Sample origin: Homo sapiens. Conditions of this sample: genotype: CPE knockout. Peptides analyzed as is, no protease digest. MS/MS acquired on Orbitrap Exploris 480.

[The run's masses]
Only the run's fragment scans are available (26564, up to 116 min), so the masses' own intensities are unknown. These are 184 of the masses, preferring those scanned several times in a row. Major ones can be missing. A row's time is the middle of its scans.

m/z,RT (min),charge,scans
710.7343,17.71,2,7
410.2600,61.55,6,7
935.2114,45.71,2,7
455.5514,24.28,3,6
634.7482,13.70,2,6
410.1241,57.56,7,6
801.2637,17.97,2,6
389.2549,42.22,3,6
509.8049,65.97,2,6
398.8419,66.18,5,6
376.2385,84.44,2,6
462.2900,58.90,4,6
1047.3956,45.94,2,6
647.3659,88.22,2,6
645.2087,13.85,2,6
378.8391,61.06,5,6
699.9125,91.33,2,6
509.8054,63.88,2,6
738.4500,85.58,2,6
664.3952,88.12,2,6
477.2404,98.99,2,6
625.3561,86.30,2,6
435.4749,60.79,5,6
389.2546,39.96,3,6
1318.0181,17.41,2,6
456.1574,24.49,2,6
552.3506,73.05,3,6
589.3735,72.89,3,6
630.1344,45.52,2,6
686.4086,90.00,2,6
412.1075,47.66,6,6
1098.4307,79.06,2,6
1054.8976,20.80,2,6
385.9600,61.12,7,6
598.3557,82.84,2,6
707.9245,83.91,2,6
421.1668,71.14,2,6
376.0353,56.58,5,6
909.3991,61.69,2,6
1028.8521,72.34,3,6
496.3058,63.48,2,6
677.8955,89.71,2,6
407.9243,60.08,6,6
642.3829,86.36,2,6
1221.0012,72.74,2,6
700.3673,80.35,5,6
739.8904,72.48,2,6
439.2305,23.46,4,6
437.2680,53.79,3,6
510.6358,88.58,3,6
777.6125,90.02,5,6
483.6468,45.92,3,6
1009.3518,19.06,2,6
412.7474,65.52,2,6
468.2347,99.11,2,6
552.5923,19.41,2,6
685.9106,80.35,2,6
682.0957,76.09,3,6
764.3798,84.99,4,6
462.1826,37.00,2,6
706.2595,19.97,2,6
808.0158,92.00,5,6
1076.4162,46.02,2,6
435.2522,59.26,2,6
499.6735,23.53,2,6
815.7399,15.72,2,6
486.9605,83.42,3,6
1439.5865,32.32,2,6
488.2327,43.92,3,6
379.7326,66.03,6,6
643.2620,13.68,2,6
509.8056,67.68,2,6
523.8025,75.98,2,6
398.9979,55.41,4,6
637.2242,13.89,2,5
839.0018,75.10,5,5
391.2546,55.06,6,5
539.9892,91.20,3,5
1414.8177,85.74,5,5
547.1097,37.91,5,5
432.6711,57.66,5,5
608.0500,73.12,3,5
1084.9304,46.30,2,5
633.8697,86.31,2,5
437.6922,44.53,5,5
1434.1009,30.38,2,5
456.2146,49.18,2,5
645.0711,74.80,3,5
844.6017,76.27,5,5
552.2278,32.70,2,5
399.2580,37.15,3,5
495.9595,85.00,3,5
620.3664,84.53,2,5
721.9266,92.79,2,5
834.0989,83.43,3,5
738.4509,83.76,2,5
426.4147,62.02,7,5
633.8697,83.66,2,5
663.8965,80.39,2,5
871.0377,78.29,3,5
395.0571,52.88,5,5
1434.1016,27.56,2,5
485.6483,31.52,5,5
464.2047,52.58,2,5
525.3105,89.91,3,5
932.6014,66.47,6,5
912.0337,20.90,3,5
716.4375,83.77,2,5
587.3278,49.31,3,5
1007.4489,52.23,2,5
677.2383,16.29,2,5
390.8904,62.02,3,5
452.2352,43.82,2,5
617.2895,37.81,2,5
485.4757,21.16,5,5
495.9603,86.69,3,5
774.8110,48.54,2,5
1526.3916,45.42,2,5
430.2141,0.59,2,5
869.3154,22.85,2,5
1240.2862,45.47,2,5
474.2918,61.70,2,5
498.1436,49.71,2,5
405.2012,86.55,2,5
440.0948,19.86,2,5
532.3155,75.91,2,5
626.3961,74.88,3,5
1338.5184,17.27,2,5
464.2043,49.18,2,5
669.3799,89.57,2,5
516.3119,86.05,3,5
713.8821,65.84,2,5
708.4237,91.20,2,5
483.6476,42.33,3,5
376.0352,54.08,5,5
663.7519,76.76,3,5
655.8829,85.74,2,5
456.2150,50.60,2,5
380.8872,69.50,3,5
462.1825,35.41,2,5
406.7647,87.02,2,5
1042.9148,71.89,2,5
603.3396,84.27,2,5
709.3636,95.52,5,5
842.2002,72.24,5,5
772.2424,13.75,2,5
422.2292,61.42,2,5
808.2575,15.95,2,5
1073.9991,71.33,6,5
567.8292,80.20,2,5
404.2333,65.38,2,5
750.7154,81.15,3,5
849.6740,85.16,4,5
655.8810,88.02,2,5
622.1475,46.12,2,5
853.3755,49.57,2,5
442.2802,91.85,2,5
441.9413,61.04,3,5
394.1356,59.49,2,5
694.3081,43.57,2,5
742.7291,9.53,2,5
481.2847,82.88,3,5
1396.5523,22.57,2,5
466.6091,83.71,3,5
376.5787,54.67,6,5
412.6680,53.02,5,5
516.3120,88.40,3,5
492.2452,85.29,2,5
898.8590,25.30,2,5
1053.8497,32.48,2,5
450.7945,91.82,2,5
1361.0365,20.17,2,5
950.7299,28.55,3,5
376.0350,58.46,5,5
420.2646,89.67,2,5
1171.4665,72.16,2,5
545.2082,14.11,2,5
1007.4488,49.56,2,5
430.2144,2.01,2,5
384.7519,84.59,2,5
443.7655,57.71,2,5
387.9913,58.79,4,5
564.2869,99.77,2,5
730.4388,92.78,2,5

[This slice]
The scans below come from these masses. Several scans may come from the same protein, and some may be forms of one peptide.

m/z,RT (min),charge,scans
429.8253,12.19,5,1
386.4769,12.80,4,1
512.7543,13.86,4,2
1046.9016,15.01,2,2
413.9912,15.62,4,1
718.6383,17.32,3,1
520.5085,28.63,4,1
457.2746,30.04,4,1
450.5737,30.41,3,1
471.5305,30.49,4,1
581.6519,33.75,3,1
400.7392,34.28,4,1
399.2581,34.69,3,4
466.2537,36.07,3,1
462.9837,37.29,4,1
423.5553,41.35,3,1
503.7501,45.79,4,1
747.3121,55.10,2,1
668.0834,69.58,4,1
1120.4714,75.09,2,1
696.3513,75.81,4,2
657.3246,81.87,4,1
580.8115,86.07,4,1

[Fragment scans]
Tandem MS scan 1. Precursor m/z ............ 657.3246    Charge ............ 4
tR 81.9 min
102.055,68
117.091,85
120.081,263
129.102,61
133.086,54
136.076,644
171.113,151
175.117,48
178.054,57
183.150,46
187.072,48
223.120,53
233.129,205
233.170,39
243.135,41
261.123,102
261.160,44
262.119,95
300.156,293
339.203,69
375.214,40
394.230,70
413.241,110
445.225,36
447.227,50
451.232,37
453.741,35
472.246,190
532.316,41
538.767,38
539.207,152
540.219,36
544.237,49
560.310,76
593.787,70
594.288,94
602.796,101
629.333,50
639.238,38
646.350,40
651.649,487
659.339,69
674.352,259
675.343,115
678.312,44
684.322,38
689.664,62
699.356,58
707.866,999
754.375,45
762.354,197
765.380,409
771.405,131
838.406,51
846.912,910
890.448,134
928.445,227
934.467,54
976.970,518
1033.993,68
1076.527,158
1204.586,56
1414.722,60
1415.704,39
Best hit: LGELFNPYYDPLQWKSSHFER (confident)
Identified fragments:
102.055 → imm. E
120.081 → imm. F
136.076 → imm. Y
171.113 → b2
175.117 → y1
187.072 → GE internal
233.129 → PY-CO internal
243.135 → EL internal
261.123 → PY internal
261.160 → LF internal
262.119 → FN internal
300.156 → b3
339.203 → PLQ internal
413.241 → b4
447.227 → GELF internal
451.232 → y3
472.246 → y11+++
532.316 → a5
538.767 → y8++
560.310 → b5
593.787 → y9-H2O++
594.288 → y9-NH3++
602.796 → y9++
651.649 → y15+++
659.339 → y10++
674.352 → b6
689.664 → y16+++
699.356 → y11-NH3++
707.866 → y11++
754.375 → b7-NH3
762.354 → y6
765.380 → y12++
771.405 → b7
838.406 → y20+++
846.912 → y13++
890.448 → y7
928.445 → y14++
934.467 → b8
976.970 → y15++
1033.993 → y16++
1076.527 → y8
1204.586 → y9
1414.722 → y11

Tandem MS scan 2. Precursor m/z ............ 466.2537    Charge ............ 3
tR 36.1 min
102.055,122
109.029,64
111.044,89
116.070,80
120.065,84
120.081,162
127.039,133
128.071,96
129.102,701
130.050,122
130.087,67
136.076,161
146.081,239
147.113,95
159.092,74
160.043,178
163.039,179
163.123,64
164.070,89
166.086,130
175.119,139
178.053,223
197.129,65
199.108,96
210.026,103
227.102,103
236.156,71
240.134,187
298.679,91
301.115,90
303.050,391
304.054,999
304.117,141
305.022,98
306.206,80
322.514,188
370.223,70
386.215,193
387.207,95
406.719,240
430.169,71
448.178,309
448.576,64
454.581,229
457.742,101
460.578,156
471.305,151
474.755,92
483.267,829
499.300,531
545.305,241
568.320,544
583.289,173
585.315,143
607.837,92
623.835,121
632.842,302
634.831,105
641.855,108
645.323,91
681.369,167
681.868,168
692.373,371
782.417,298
Best hit: KVELDTKSYWK (likely) / KVEIDTKSYWK (unlikely)
Identified fragments (best match):
102.055 → imm. E
129.102 → y1-H2O
130.087 → y1-NH3
136.076 → imm. Y
147.113 → y1
159.092 → imm. W
406.719 → y6++
460.578 → parent-NH3+++
583.289 → y4
634.831 → y10++

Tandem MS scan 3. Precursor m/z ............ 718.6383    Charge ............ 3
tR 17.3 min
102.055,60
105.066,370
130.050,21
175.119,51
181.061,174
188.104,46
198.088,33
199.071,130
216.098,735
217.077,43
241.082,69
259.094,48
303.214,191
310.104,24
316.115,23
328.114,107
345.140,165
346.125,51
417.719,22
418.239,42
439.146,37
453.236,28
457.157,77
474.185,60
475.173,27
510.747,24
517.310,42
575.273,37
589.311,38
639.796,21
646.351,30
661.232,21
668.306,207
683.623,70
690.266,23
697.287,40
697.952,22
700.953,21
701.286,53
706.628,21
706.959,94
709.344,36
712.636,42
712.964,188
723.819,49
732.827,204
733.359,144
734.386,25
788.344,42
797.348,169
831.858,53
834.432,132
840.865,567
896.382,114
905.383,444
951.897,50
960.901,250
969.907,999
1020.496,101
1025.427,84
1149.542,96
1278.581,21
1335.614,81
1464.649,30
Best hit: SQEESEEGEEDATSEVDKR (confident)
Identified fragments:
102.055 → imm. E
175.119 → y1
188.104 → a2
198.088 → b2-H2O
199.071 → b2-NH3
216.098 → b2
241.082 → EE-H2O internal
259.094 → EE internal
303.214 → y2
316.115 → EEG internal
328.114 → b3-NH3
345.140 → b3
346.125 → EES internal
417.719 → y7++
418.239 → y3
453.236 → y8++
457.157 → b4-NH3
474.185 → b4
510.747 → y9++
517.310 → y4
575.273 → y10++
639.796 → y11++
646.351 → y5
668.306 → y12++
712.636 → parent-H2O+++
712.964 → parent-NH3+++
723.819 → y13-H2O++
732.827 → y13++
788.344 → y14-H2O++
797.348 → y14++
831.858 → y15-H2O++
834.432 → y7
840.865 → y15++
896.382 → y16-H2O++
905.383 → y16++
960.901 → y17-H2O++
969.907 → y17++
1020.496 → y9
1025.427 → y18-NH3++
1149.542 → y10
1278.581 → y11
1335.614 → y12
1464.649 → y13

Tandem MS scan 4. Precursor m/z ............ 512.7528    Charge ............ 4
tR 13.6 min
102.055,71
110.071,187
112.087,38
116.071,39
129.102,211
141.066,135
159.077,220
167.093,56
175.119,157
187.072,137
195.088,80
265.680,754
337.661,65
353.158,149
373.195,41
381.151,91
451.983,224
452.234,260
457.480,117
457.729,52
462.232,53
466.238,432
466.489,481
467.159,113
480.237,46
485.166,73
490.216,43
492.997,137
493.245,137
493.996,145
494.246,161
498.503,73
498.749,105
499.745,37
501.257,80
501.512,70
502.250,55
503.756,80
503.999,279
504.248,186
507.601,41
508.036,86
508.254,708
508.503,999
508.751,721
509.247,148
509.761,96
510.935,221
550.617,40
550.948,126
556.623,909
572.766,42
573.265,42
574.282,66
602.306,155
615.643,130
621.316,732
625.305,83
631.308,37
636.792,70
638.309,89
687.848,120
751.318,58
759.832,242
Best hit: GEGHHRVQENQMDKARR (confident)
Identified fragments:
102.055 → imm. E
110.071 → imm. H
112.087 → imm. R-NH3
159.077 → a2
167.093 → GH-CO internal
175.119 → y1
187.072 → b2
195.088 → GH internal
265.680 → y4++
337.661 → b6++
353.158 → a4
381.151 → b4
451.983 → y14++++
452.234 → y14++++ 13C
466.238 → y15++++
466.489 → y15++++ 13C
501.257 → y8-NH3++
508.254 → parent-H2O++++
508.503 → parent-NH3++++
508.751 → parent-NH3++++ 13C
509.761 → y8++
510.935 → y12+++
556.623 → y13+++
572.766 → b10++
573.265 → b15+++
574.282 → y9++
602.306 → y14+++
621.316 → y15+++
625.305 → b16+++
636.792 → b11++
638.309 → y10++
687.848 → y11++
751.318 → b13-NH3++
759.832 → b13++

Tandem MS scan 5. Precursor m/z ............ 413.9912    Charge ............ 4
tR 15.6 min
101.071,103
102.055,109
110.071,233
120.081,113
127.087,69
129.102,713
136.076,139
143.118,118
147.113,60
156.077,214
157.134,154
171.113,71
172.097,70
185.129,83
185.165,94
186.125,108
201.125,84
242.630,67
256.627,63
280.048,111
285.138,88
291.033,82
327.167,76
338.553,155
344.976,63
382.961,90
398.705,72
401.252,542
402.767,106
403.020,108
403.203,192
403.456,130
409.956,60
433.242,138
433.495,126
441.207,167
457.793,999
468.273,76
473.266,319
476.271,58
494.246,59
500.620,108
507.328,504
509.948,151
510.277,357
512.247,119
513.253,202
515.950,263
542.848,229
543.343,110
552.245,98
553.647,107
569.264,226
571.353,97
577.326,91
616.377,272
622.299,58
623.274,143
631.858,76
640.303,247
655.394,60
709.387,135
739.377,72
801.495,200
Best hit: [-17.0265]-QSKNAGAVIGKGGKNIK (confident)
Identified fragments:
101.071 → imm. Q
129.102 → y1-H2O
143.118 → AV-CO internal
147.113 → y1
171.113 → AV internal
186.125 → GK internal
256.627 → b5++
285.138 → b6++
327.167 → b3
338.553 → y10+++
401.252 → y8++
441.207 → b4
457.793 → y9++
494.246 → b5-H2O
507.328 → y10++
510.277 → b11-H2O++
512.247 → b5
542.848 → y11++
552.245 → b6-NH3
569.264 → b6
571.353 → y12++
616.377 → y6
622.299 → b7-H2O
623.274 → b7-NH3
631.858 → b14-NH3++
640.303 → b7
655.394 → y14-NH3++
739.377 → b8
801.495 → y8

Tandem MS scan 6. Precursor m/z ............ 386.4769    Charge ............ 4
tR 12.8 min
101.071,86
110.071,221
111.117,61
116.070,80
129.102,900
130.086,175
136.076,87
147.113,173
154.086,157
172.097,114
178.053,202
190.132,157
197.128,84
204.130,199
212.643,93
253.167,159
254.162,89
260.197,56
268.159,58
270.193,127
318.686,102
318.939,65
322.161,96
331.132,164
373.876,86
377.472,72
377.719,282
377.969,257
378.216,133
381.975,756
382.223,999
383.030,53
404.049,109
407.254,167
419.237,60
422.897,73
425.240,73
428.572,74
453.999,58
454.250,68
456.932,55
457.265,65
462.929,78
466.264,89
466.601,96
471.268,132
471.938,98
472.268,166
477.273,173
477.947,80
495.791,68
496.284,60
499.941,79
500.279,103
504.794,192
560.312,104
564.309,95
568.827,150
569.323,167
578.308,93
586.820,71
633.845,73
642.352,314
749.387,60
Best hit: IRHQSDRYVKIK (confident)
Identified fragments:
101.071 → imm. Q
110.071 → imm. H
129.102 → y1-H2O
130.086 → y1-NH3
136.076 → imm. Y
147.113 → y1
204.130 → b3++
253.167 → b2-NH3
260.197 → y2
268.159 → b4++
270.193 → b2
381.975 → parent-H2O++++
382.223 → parent-NH3++++
407.254 → b3
419.237 → RYV internal
425.240 → y10+++
428.572 → b10+++
466.264 → b11+++
466.601 → b11+++ 13C
477.273 → y11+++
495.791 → y8-H2O++
496.284 → y8-NH3++
504.794 → y8++
560.312 → y9-NH3++
568.827 → y9++
578.308 → b9++
633.845 → b10-NH3++
642.352 → b10++

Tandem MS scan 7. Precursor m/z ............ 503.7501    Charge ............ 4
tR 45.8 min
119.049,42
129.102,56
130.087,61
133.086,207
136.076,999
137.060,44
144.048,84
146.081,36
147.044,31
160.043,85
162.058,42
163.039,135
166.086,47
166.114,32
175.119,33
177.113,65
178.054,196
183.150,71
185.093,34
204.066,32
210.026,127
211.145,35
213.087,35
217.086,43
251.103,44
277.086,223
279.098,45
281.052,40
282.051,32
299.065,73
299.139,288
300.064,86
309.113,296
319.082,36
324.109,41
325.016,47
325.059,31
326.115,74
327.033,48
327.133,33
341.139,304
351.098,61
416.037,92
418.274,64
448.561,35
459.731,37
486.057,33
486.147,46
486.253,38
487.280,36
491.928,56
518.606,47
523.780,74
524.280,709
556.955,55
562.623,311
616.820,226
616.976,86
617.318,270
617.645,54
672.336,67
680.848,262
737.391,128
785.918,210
Best hit: YYDPLQWKSSHFERR (confident)
Identified fragments:
136.076 → imm. Y
166.114 → y2++
175.119 → y1
183.150 → PL-CO internal
185.093 → DP-CO internal
211.145 → PL internal
213.087 → DP internal
251.103 → YD-CO internal
279.098 → YD internal
299.139 → a2
327.133 → b2
459.731 → y7++
491.928 → y11+++
523.780 → y8++
524.280 → y12+++
562.623 → y13+++
616.820 → y9++
616.976 → y14+++
617.318 → y9++ 13C
672.336 → y10-NH3++
680.848 → y10++
737.391 → y11++
785.918 → y12++

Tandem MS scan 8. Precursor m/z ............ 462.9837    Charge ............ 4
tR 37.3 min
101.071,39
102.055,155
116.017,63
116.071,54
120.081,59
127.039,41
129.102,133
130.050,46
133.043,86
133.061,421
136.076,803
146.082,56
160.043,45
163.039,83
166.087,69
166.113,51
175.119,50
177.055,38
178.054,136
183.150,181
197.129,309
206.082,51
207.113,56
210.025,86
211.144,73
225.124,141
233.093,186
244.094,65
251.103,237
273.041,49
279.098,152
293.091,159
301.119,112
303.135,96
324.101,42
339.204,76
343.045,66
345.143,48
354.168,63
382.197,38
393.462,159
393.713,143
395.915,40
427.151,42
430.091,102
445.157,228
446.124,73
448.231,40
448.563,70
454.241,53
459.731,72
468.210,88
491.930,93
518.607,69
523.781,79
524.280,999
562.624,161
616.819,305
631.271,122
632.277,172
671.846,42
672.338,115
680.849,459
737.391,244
Against scan 7, this peptide measures about 163.07 Da lighter. Shared peaks include that scan's y7++, y8++, y9++, y10++, y11++, y11+++, y12+++ and y13+++.
Best hit: YDPLQWKSSHFERR (confident)
Identified fragments:
101.071 → imm. Q
102.055 → imm. E
120.081 → imm. F
136.076 → imm. Y
166.113 → y2++
175.119 → y1
183.150 → PL-CO internal
211.144 → PL internal
251.103 → a2
279.098 → b2
339.204 → PLQ internal
393.462 → y12++++
393.713 → y12++++ 13C
459.731 → y7++
491.930 → y11+++
523.781 → y8++
524.280 → y12+++
562.624 → y13+++
616.819 → y9++
671.846 → y10-H2O++
672.338 → y10-NH3++
680.849 → y10++
737.391 → y11++

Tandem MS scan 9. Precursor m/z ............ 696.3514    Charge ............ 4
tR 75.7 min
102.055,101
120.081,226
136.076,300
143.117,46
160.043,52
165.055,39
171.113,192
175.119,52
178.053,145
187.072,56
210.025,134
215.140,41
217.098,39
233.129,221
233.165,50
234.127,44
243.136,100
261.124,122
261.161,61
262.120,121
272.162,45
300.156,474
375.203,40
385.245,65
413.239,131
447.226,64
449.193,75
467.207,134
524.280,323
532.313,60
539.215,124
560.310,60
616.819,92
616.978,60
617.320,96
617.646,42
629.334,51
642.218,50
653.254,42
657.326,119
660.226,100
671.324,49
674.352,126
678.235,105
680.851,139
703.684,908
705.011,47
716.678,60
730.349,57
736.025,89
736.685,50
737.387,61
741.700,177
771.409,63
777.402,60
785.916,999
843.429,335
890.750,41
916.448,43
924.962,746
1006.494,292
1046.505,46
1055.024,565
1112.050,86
Relative to scan 1, this peptide measures about 156.11 Da heavier. The peaks in common include scan 1's b2, b3, b4, b5, b6, b7 and y1. Moved by the same mass, divided by the ion's charge: that scan's y8++ to 616.819 (y9++ here), y9++ to 680.851 (y10++ here), y10++ to 737.387 (y11++ here), y11++ to 785.916 (y12++ here), y11+++ to 524.280 (y12+++ here).
Best hit: LGELFNPYYDPLQWKSSHFERR (confident)
Identified fragments:
102.055 → imm. E
120.081 → imm. F
136.076 → imm. Y
143.117 → a2
171.113 → b2
175.119 → y1
187.072 → GE internal
215.140 → EL-CO internal
233.129 → PY-CO internal
233.165 → LF-CO internal
243.136 → EL internal
261.124 → PY internal
261.161 → LF internal
262.120 → FN internal
272.162 → a3
300.156 → b3
375.203 → LFN internal
385.245 → a4
413.239 → b4
447.226 → GELF internal
524.280 → y12+++
532.313 → a5
539.215 → PYYD internal
560.310 → b5
616.819 → y9++
616.978 → y14+++
617.320 → y9++ 13C
657.326 → b6-NH3
674.352 → b6
680.851 → y10++
703.684 → y16+++
737.387 → y11++
741.700 → y17+++
771.409 → b7
777.402 → y12-NH3++
785.916 → y12++
843.429 → y13++
916.448 → b8-H2O
924.962 → y14++
1006.494 → y15++
1046.505 → y16-NH3++
1055.024 → y16++
1112.050 → y17++

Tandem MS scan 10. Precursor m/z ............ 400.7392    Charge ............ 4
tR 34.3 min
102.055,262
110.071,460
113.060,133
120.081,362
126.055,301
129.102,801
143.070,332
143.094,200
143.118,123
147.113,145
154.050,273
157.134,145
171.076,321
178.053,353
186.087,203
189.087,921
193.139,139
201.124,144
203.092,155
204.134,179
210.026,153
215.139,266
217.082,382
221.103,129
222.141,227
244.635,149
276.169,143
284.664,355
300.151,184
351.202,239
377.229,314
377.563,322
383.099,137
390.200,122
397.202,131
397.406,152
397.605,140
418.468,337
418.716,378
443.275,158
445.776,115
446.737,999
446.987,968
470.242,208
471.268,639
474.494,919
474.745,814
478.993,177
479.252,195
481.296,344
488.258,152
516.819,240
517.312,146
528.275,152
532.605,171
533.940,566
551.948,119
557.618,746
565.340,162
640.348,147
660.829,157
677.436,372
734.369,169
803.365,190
Best hit: AVRGSPAANVGVKVFK (probable)
Identified fragments:
120.081 → imm. F
129.102 → y1-H2O
143.118 → a2
147.113 → y1
276.169 → y2-H2O
284.664 → b6++
377.229 → y11+++
377.563 → y11+++ 13C
443.275 → a5
445.776 → y8++
471.268 → b5
481.296 → y9++
516.819 → y10++
565.340 → y11++
677.436 → y6

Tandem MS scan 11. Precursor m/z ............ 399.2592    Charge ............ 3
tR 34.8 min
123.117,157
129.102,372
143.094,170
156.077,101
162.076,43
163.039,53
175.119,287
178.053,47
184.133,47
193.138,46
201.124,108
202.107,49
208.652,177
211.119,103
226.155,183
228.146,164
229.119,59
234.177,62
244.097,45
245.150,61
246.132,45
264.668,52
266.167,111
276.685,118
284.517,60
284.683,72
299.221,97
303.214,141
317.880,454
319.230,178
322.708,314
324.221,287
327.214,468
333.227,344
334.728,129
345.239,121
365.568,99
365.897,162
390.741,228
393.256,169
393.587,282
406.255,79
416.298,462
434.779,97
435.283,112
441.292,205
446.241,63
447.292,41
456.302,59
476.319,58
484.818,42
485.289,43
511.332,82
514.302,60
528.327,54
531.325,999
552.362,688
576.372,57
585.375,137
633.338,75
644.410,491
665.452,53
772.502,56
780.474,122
Best hit: ARVPKLDLKR (confident)
Identified fragments:
175.119 → y1
201.124 → LD-CO internal
208.652 → y3++
211.119 → b2-NH3
226.155 → PK internal
228.146 → b2
229.119 → LD internal
266.167 → y4++
276.685 → b5++
299.221 → a3
303.214 → y2
322.708 → y5++
324.221 → b6-H2O++
327.214 → b3
333.227 → b6++
390.741 → b7++
393.256 → parent-H2O+++
393.587 → parent-NH3+++
406.255 → b4-H2O
416.298 → y3
435.283 → y7++
484.818 → y8++
511.332 → b9++
514.302 → y4-NH3
531.325 → y4
552.362 → b5
644.410 → y5
665.452 → b6
772.502 → y6
780.474 → b7

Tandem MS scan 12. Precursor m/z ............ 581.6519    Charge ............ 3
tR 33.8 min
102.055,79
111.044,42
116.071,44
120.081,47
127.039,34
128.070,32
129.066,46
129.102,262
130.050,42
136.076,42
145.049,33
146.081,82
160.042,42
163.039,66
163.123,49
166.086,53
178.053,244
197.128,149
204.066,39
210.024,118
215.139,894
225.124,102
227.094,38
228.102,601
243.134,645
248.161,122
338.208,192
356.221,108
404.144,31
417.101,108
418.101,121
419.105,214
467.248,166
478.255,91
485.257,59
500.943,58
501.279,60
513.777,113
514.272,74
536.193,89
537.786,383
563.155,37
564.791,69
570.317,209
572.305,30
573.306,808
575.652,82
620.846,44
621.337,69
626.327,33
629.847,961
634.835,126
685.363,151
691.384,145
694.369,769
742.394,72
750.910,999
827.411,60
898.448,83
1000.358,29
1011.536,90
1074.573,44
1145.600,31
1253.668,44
Best hit: EILELAGNAARDNKKT (probable)
Identified fragments:
102.055 → a1
116.071 → y2-NH3++
129.066 → AG internal
215.139 → a2
225.124 → b2-H2O
243.134 → b2
248.161 → y2
338.208 → b3-H2O
356.221 → b3
467.248 → b4-H2O
485.257 → b4
500.943 → y14+++
501.279 → y14+++ 13C
514.272 → RDNK internal
537.786 → y10++
564.791 → y11-NH3++
573.306 → y11++
575.652 → parent-H2O+++
620.846 → y12-H2O++
621.337 → y12-NH3++
629.847 → y12++
685.363 → y13-H2O++
694.369 → y13++
742.394 → y14-NH3++
750.910 → y14++
1074.573 → y10
1145.600 → y11

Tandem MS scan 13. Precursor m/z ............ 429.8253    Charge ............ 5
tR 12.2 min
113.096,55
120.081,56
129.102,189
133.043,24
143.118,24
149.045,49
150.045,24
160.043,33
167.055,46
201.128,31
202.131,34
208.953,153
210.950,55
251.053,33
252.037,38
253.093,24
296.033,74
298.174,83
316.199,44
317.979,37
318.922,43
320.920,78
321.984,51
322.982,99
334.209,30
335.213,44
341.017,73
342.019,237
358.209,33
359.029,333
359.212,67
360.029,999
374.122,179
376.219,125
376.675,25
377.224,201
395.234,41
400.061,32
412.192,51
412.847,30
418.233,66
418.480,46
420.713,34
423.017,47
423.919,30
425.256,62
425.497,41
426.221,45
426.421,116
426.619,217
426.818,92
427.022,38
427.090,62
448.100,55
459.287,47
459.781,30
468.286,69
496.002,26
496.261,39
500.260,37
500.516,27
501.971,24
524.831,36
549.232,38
Best hit: DHQRQSAC[+57.0215]NLEKKQKKF (probable)
Identified fragments:
120.081 → imm. F
133.043 → imm. C(cam)
253.093 → b2
376.675 → b6++
412.192 → b7++
426.221 → parent-H2O^5
426.421 → parent-NH3^5
426.619 → parent-NH3^5 13C
426.818 → parent-NH3^5 13C2
427.022 → parent-NH3^5 13C3
459.287 → y7-H2O++
468.286 → y7++
524.831 → y8++
549.232 → b9++

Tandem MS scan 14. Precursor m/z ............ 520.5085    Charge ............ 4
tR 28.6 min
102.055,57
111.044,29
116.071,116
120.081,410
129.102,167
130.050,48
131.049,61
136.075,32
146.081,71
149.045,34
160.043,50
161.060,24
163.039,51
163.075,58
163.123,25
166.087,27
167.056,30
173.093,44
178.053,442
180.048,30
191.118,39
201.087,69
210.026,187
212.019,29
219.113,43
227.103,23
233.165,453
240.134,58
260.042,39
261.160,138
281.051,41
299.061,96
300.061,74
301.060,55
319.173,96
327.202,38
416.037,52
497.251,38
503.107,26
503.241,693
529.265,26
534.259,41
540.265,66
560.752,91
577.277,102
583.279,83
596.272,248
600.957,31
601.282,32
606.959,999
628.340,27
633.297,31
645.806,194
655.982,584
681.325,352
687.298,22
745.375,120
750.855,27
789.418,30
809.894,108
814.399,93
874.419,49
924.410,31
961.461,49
Best hit: LFAEEKAVADTRDQADGSR (confident)
Identified fragments:
102.055 → imm. E
120.081 → imm. F
173.093 → AE-CO internal
191.118 → FA-CO internal
201.087 → AE internal
219.113 → FA internal
233.165 → a2
261.160 → b2
319.173 → y3
497.251 → y14+++
503.241 → y9++
529.265 → b10-NH3++
540.265 → y15+++
560.752 → y10++
583.279 → y16+++
596.272 → y11++
606.959 → y17+++
633.297 → y6
645.806 → y12++
655.982 → y18+++
681.325 → y13++
745.375 → y14++
789.418 → b7
809.894 → y15++
874.419 → y16++

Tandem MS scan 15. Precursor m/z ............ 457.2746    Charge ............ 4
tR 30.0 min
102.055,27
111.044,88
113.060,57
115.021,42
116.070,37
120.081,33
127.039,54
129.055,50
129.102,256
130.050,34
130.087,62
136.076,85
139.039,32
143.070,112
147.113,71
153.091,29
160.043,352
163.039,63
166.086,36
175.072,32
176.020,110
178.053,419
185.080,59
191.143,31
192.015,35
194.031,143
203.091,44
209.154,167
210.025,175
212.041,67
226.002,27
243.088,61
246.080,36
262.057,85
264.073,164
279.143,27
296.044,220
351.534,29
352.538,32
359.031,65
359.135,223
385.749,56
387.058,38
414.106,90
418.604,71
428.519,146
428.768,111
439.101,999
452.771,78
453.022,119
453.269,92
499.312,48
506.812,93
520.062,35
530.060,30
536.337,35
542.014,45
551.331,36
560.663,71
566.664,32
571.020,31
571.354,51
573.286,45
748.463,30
Best hit: DSKIELKLEKREPLK (probable)
Identified fragments:
102.055 → imm. E
129.102 → y1-H2O
130.087 → y1-NH3
147.113 → y1
166.086 → b3++
175.072 → a2
385.749 → y6++
418.604 → y10+++
428.519 → y14++++
428.768 → y14++++ 13C
452.771 → parent-H2O++++
453.022 → parent-NH3++++
453.269 → parent-NH3++++ 13C
499.312 → y12+++
506.812 → y8++
542.014 → y13+++
560.663 → b14+++
571.020 → y14+++
571.354 → y14+++ 13C
573.286 → b5
748.463 → y12++

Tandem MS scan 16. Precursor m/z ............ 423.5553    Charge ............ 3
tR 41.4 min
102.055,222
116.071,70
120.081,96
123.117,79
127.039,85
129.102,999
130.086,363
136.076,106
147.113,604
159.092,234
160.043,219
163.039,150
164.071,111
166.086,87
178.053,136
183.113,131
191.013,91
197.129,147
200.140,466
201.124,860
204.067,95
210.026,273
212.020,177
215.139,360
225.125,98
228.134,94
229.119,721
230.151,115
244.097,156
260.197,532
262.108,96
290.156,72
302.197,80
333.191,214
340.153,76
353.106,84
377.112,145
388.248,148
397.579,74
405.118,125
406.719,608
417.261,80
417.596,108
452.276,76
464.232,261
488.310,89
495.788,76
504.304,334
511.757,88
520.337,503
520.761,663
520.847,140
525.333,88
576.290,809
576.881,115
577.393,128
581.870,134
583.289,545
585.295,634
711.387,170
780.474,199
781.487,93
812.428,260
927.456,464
Best hit: VELDTKSYWK (probable) / VEIDTKSYWK (unlikely)
Identified fragments (best match):
102.055 → imm. E
129.102 → y1-H2O
130.086 → y1-NH3
136.076 → imm. Y
147.113 → y1
159.092 → imm. W
201.124 → a2
229.119 → b2
230.151 → TK internal
333.191 → y2
406.719 → y6++
464.232 → y7++
576.290 → y9-H2O++
583.289 → y4
585.295 → y9++
711.387 → y5
812.428 → y6
927.456 → y7

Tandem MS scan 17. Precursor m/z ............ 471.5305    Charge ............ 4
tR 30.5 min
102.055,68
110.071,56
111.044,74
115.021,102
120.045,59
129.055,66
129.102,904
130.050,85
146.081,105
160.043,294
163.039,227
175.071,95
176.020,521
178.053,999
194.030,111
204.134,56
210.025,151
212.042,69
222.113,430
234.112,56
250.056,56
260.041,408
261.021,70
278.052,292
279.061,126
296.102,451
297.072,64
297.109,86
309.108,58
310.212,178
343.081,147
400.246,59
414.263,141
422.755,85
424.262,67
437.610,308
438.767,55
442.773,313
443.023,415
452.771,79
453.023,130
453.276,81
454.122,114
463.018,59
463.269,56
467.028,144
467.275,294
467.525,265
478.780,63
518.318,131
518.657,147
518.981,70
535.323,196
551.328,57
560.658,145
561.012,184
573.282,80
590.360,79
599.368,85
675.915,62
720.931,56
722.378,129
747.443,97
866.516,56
Compared with scan 15, the neutral mass is about 57.02 Da heavier. Shared peaks include that scan's b5 and b14+++. Moved by the same mass, divided by the ion's charge: scan 15's y1 to 204.134 (y2 here), y6++ to 414.263 (y7++ here), y8++ to 535.323 (y9++ here), y10+++ to 437.610 (y11+++ here), y12+++ to 518.318 (y13+++ here).
Best hit: DSKIELKLEKREPLKG (confident)
Identified fragments:
102.055 → imm. E
175.071 → a2
204.134 → y2
414.263 → y7++
437.610 → y11+++
442.773 → y15++++
443.023 → y15++++ 13C
467.028 → parent-H2O++++
467.275 → parent-NH3++++
467.525 → parent-NH3++++ 13C
478.780 → y8++
518.318 → y13+++
518.657 → y13+++ 13C
535.323 → y9++
560.658 → b14+++
561.012 → y14+++
573.282 → b5
590.360 → y10-H2O++
599.368 → y10++

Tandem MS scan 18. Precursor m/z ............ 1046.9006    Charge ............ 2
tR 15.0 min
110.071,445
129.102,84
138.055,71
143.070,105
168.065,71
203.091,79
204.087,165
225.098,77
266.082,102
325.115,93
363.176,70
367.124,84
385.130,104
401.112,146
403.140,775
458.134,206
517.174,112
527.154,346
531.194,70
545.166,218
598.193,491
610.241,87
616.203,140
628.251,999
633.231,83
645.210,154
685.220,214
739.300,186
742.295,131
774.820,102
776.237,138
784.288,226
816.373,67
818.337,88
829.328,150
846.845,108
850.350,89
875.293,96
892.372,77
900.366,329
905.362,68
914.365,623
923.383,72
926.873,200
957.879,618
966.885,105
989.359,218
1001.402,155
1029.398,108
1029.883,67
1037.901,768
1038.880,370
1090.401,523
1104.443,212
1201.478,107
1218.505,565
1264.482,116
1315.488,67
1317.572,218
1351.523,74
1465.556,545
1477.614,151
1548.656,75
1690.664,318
Best hit: [-17.0265]-QEC[+57.0215]GSAC[+57.0215]VKTC[+57.0215]SNPQHSC[+57.0215] (confident)
Identified fragments:
110.071 → imm. H
225.098 → HS internal
266.082 → y2
363.176 → PQH internal
385.130 → y3-H2O
401.112 → b3
403.140 → y3
458.134 → b4
517.174 → a5
527.154 → b5-H2O
531.194 → y4
545.166 → b5
598.193 → b6-H2O
610.241 → y5-H2O
616.203 → b6
628.251 → y5
739.300 → y12++
742.295 → y6
774.820 → y13++
776.237 → b7
818.337 → y14++
829.328 → y7
846.845 → y15++
875.293 → b8
905.362 → b16-H2O++
914.365 → b16++
926.873 → y16++
957.879 → b17++
989.359 → y8
1037.901 → parent-H2O++
1090.401 → y9
1104.443 → b10
1201.478 → y10-NH3
1218.505 → y10
1264.482 → b11
1317.572 → y11
1351.523 → b12
1465.556 → b13
1477.614 → y12
1548.656 → y13
1690.664 → b15

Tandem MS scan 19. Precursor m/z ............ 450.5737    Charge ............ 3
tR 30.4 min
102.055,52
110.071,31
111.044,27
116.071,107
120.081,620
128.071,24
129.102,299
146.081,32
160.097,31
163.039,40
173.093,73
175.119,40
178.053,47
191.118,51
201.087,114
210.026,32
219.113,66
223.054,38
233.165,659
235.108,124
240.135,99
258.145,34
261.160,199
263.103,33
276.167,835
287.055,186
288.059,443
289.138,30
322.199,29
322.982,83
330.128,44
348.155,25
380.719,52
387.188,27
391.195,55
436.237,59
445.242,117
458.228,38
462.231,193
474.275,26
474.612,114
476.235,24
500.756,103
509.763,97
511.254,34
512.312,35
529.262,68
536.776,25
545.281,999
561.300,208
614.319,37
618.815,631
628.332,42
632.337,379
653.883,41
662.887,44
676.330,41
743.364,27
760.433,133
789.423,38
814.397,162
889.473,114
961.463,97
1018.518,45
Compared with scan 14, the neutral mass is about 729.31 Da lighter. Recurring here: scan 14's b2 and b7. Shifted by that mass, divided by the ion's charge: that scan's y14++ to 380.719 (y7++ here), y15++ to 445.242 (y8++ here), y16++ to 509.763 (y9++ here).
Best hit: LFAEEKAVADTR (confident)
Identified fragments:
102.055 → imm. E
120.081 → imm. F
173.093 → AE-CO internal
175.119 → y1
191.118 → FA-CO internal
201.087 → AE internal
219.113 → FA internal
233.165 → a2
240.135 → EK-H2O internal
258.145 → EK internal
261.160 → b2
276.167 → y2
330.128 → AEE internal
348.155 → FAE internal
380.719 → y7++
387.188 → EEK internal
391.195 → y3
436.237 → b8-NH3++
445.242 → y8++
458.228 → AEEK internal
462.231 → y4
500.756 → y9-H2O++
509.763 → y9++
529.262 → b10-NH3++
545.281 → y10++
561.300 → y5
618.815 → y11++
632.337 → y6
760.433 → y7
789.423 → b7
889.473 → y8
1018.518 → y9

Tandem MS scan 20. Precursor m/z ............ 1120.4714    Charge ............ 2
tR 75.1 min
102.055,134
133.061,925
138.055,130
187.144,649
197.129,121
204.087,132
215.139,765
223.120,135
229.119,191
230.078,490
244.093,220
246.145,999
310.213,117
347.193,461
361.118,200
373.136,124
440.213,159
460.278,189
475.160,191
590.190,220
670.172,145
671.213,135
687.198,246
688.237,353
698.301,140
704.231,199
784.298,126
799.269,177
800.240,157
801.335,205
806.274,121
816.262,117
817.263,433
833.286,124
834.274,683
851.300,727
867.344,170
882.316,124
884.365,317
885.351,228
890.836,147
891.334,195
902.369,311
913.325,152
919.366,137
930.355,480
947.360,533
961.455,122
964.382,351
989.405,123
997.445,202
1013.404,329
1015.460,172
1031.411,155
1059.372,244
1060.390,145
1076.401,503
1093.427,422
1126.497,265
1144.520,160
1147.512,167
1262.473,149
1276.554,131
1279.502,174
Best hit: DNMNDNFLEGEEENELTLN (confident)
Identified fragments:
102.055 → imm. E
133.061 → y1
187.144 → LT-CO internal
197.129 → LT-H2O internal
215.139 → LT internal
229.119 → y2-NH3
230.078 → b2
244.093 → EN internal
246.145 → y2
347.193 → y3
361.118 → b3
373.136 → EEN internal
460.278 → y4
475.160 → b4
590.190 → b5
704.231 → b6
833.286 → b7-H2O
834.274 → b7-NH3
851.300 → b7
947.360 → b8-NH3
961.455 → y8
964.382 → b8
1076.401 → b9-NH3
1093.427 → b9
1147.512 → y10
1262.473 → b11-NH3
1276.554 → y11
1279.502 → b11

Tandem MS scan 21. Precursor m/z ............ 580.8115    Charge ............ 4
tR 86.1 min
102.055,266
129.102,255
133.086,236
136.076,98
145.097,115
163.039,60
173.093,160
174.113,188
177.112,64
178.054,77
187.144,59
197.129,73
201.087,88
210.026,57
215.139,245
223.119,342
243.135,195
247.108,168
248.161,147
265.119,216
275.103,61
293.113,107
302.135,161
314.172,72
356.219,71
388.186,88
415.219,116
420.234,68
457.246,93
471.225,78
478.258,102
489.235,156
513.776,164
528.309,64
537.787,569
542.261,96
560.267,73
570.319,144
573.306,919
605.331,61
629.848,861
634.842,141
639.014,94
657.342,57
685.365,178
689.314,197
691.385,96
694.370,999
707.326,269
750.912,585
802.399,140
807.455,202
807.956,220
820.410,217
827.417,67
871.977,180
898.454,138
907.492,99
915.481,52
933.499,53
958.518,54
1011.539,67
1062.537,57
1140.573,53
Against scan 12, the neutral mass is about 577.28 Da heavier. The peaks in common include scan 12's y2, y10++, y11++, y12++, y13++ and y14++. Shifted by that mass: that scan's b2 to 820.410 (b7 here), b3 to 933.499 (b8 here), b4 to 1062.537 (b9 here).
Best hit: EYLTAEILELAGNAARDNKKT (confident)
Identified fragments:
102.055 → a1
136.076 → imm. Y
145.097 → TA-CO internal
173.093 → TA internal
187.144 → LT-CO internal
197.129 → LT-H2O internal
201.087 → AE internal
215.139 → LT internal
243.135 → EI internal
248.161 → y2
265.119 → a2
275.103 → b2-H2O
293.113 → b2
302.135 → TAE internal
314.172 → AEI internal
356.219 → EIL internal
388.186 → b3-H2O
415.219 → LTAE internal
420.234 → y12+++
489.235 → b4-H2O
537.787 → y10++
560.267 → b5-H2O
573.306 → y11++
605.331 → y5
629.848 → y12++
639.014 → y18+++
685.365 → y13-H2O++
689.314 → b6-H2O
694.370 → y13++
707.326 → b6
750.912 → y14++
802.399 → b7-H2O
807.455 → y15++
807.956 → y15++ 13C
820.410 → b7
871.977 → y16++
907.492 → y17++
915.481 → b8-H2O
933.499 → b8
1062.537 → b9

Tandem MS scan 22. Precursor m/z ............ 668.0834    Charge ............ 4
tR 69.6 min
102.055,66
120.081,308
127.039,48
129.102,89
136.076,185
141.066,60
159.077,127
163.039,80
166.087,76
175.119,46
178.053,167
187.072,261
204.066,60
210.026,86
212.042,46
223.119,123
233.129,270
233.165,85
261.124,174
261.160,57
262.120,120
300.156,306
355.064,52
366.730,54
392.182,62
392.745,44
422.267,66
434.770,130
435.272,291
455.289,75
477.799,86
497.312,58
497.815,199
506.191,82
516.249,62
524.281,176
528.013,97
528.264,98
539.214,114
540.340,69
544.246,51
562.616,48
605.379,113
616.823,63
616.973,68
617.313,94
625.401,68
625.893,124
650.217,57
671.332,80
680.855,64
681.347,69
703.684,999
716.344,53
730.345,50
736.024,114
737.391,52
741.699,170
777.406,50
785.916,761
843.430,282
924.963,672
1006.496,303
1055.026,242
Relative to scan 9, the neutral mass is about 113.07 Da lighter. Shared peaks include that scan's y12+++, y13++, y14++, y14+++, y15++, y16++, y16+++ and y17+++.
Best hit: GELFNPYYDPLQWKSSHFERR (probable)
Identified fragments:
102.055 → imm. E
120.081 → imm. F
136.076 → imm. Y
159.077 → a2
175.119 → y1
187.072 → b2
233.129 → PY-CO internal
233.165 → LF-CO internal
261.124 → PY internal
261.160 → LF internal
262.120 → FN internal
300.156 → b3
524.281 → y12+++
539.214 → PYYD internal
544.246 → b5-NH3
616.823 → y9++
616.973 → y14+++
617.313 → y14+++ 13C
671.332 → y15+++
680.855 → y10++
703.684 → y16+++
737.391 → y11++
741.699 → y17+++
777.406 → y12-NH3++
785.916 → y12++
843.430 → y13++
924.963 → y14++
1006.496 → y15++
1055.026 → y16++

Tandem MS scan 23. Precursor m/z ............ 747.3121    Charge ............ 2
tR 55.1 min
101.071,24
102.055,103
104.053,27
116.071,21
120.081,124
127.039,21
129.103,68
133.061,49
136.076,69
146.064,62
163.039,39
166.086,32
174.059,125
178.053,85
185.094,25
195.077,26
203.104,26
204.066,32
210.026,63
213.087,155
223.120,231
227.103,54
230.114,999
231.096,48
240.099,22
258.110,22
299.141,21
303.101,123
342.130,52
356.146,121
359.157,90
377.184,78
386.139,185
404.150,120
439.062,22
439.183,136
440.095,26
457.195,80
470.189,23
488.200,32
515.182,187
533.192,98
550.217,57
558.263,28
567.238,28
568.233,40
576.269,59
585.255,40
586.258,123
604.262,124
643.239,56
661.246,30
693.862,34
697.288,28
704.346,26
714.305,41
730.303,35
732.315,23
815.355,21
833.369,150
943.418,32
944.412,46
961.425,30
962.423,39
Best hit: [+42.0106]-METEQPEETFPN (confident)
Identified fragments:
101.071 → imm. Q
102.055 → imm. E
104.053 → imm. M
120.081 → imm. F
133.061 → y1
146.064 → a1
174.059 → b1
203.104 → ET-CO internal
213.087 → y2-NH3
227.103 → PE internal
230.114 → y2
231.096 → ET internal
240.099 → EQ-H2O internal
258.110 → EQ internal
303.101 → b2
356.146 → PEE internal
359.157 → TEQ internal
377.184 → y3
386.139 → b3-H2O
404.150 → b3
457.195 → PEET internal
488.200 → ETEQ internal
515.182 → b4-H2O
533.192 → b4
604.262 → PEETF internal
643.239 → b5-H2O
661.246 → b5
815.355 → y7-H2O
833.369 → y7
943.418 → y8-H2O
961.425 → y8

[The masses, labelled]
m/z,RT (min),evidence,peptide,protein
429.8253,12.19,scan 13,DHQRQSAC[+57.0215]NLEKKQKKF,MYH9
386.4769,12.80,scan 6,IRHQSDRYVKIK,RPL32
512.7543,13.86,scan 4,GEGHHRVQENQMDKARR,CHGB
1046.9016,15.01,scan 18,[-17.0265]-QEC[+57.0215]GSAC[+57.0215]VKTC[+57.0215]SNPQHSC[+57.0215],MUC6
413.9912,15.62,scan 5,[-17.0265]-QSKNAGAVIGKGGKNIK,HNRNPK
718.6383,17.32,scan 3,SQEESEEGEEDATSEVDKR,CHGB
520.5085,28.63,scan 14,LFAEEKAVADTRDQADGSR,PIGR
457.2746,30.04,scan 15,DSKIELKLEKREPLK,TMPO
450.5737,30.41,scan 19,LFAEEKAVADTR,PIGR
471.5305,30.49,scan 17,DSKIELKLEKREPLKG,TMPO
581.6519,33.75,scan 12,EILELAGNAARDNKKT,H2AC7 (or a close relative)
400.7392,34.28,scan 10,AVRGSPAANVGVKVFK,"TTR of Bos taurus, a contaminant"
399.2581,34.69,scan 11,ARVPKLDLKR,CHGB
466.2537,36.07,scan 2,KVELDTKSYWK (I or L uncertain),"TTR of Bos taurus, a contaminant"
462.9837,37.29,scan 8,YDPLQWKSSHFERR,CHGB
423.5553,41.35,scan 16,VELDTKSYWK,"TTR of Bos taurus, a contaminant"
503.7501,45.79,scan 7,YYDPLQWKSSHFERR,CHGB
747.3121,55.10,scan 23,[+42.0106]-METEQPEETFPN,HNRNPK
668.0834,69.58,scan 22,GELFNPYYDPLQWKSSHFERR,CHGB
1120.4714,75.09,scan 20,DNMNDNFLEGEEENELTLN,CHGB
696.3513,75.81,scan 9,LGELFNPYYDPLQWKSSHFERR,CHGB
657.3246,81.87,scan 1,LGELFNPYYDPLQWKSSHFER,CHGB
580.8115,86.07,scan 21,EYLTAEILELAGNAARDNKKT,H2AC7 (or a close relative)

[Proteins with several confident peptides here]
- Scans 1, 3, 4, 7, 8, 9, 11, 20 and 22: 9 peptides of Secretogranin-1 (CHGB, P05060). These scans cover residues 259-277, 442-458, 518-558 and 590-599 of its 677 residues.
- Scans 2, 10 and 16: 3 peptides of Transthyretin (TTR, O46375, Bos taurus), a common contaminant. These scans cover residues 39-54 and 90-100 of its 147 residues.
- Scans 5 and 23: 2 peptides of Heterogeneous nuclear ribonucleoprotein K (HNRNPK, P61978). These scans cover residues 1-12 and 50-66 of its 463 residues.
- Scans 12 and 21: 2 peptides of Histone H2A type 1-D (H2AC7, P20671). These scans cover residues 57-77 of its 130 residues. Each could also come from a close relative.
- Scans 14 and 19: 2 peptides of Polymeric immunoglobulin receptor (PIGR, P01833). These scans cover residues 604-622 of its 764 residues.
- Scans 15 and 17: 2 peptides of Lamina-associated polypeptide 2, isoforms beta/gamma (TMPO, P42167). These scans cover residues 189-204 of its 454 residues.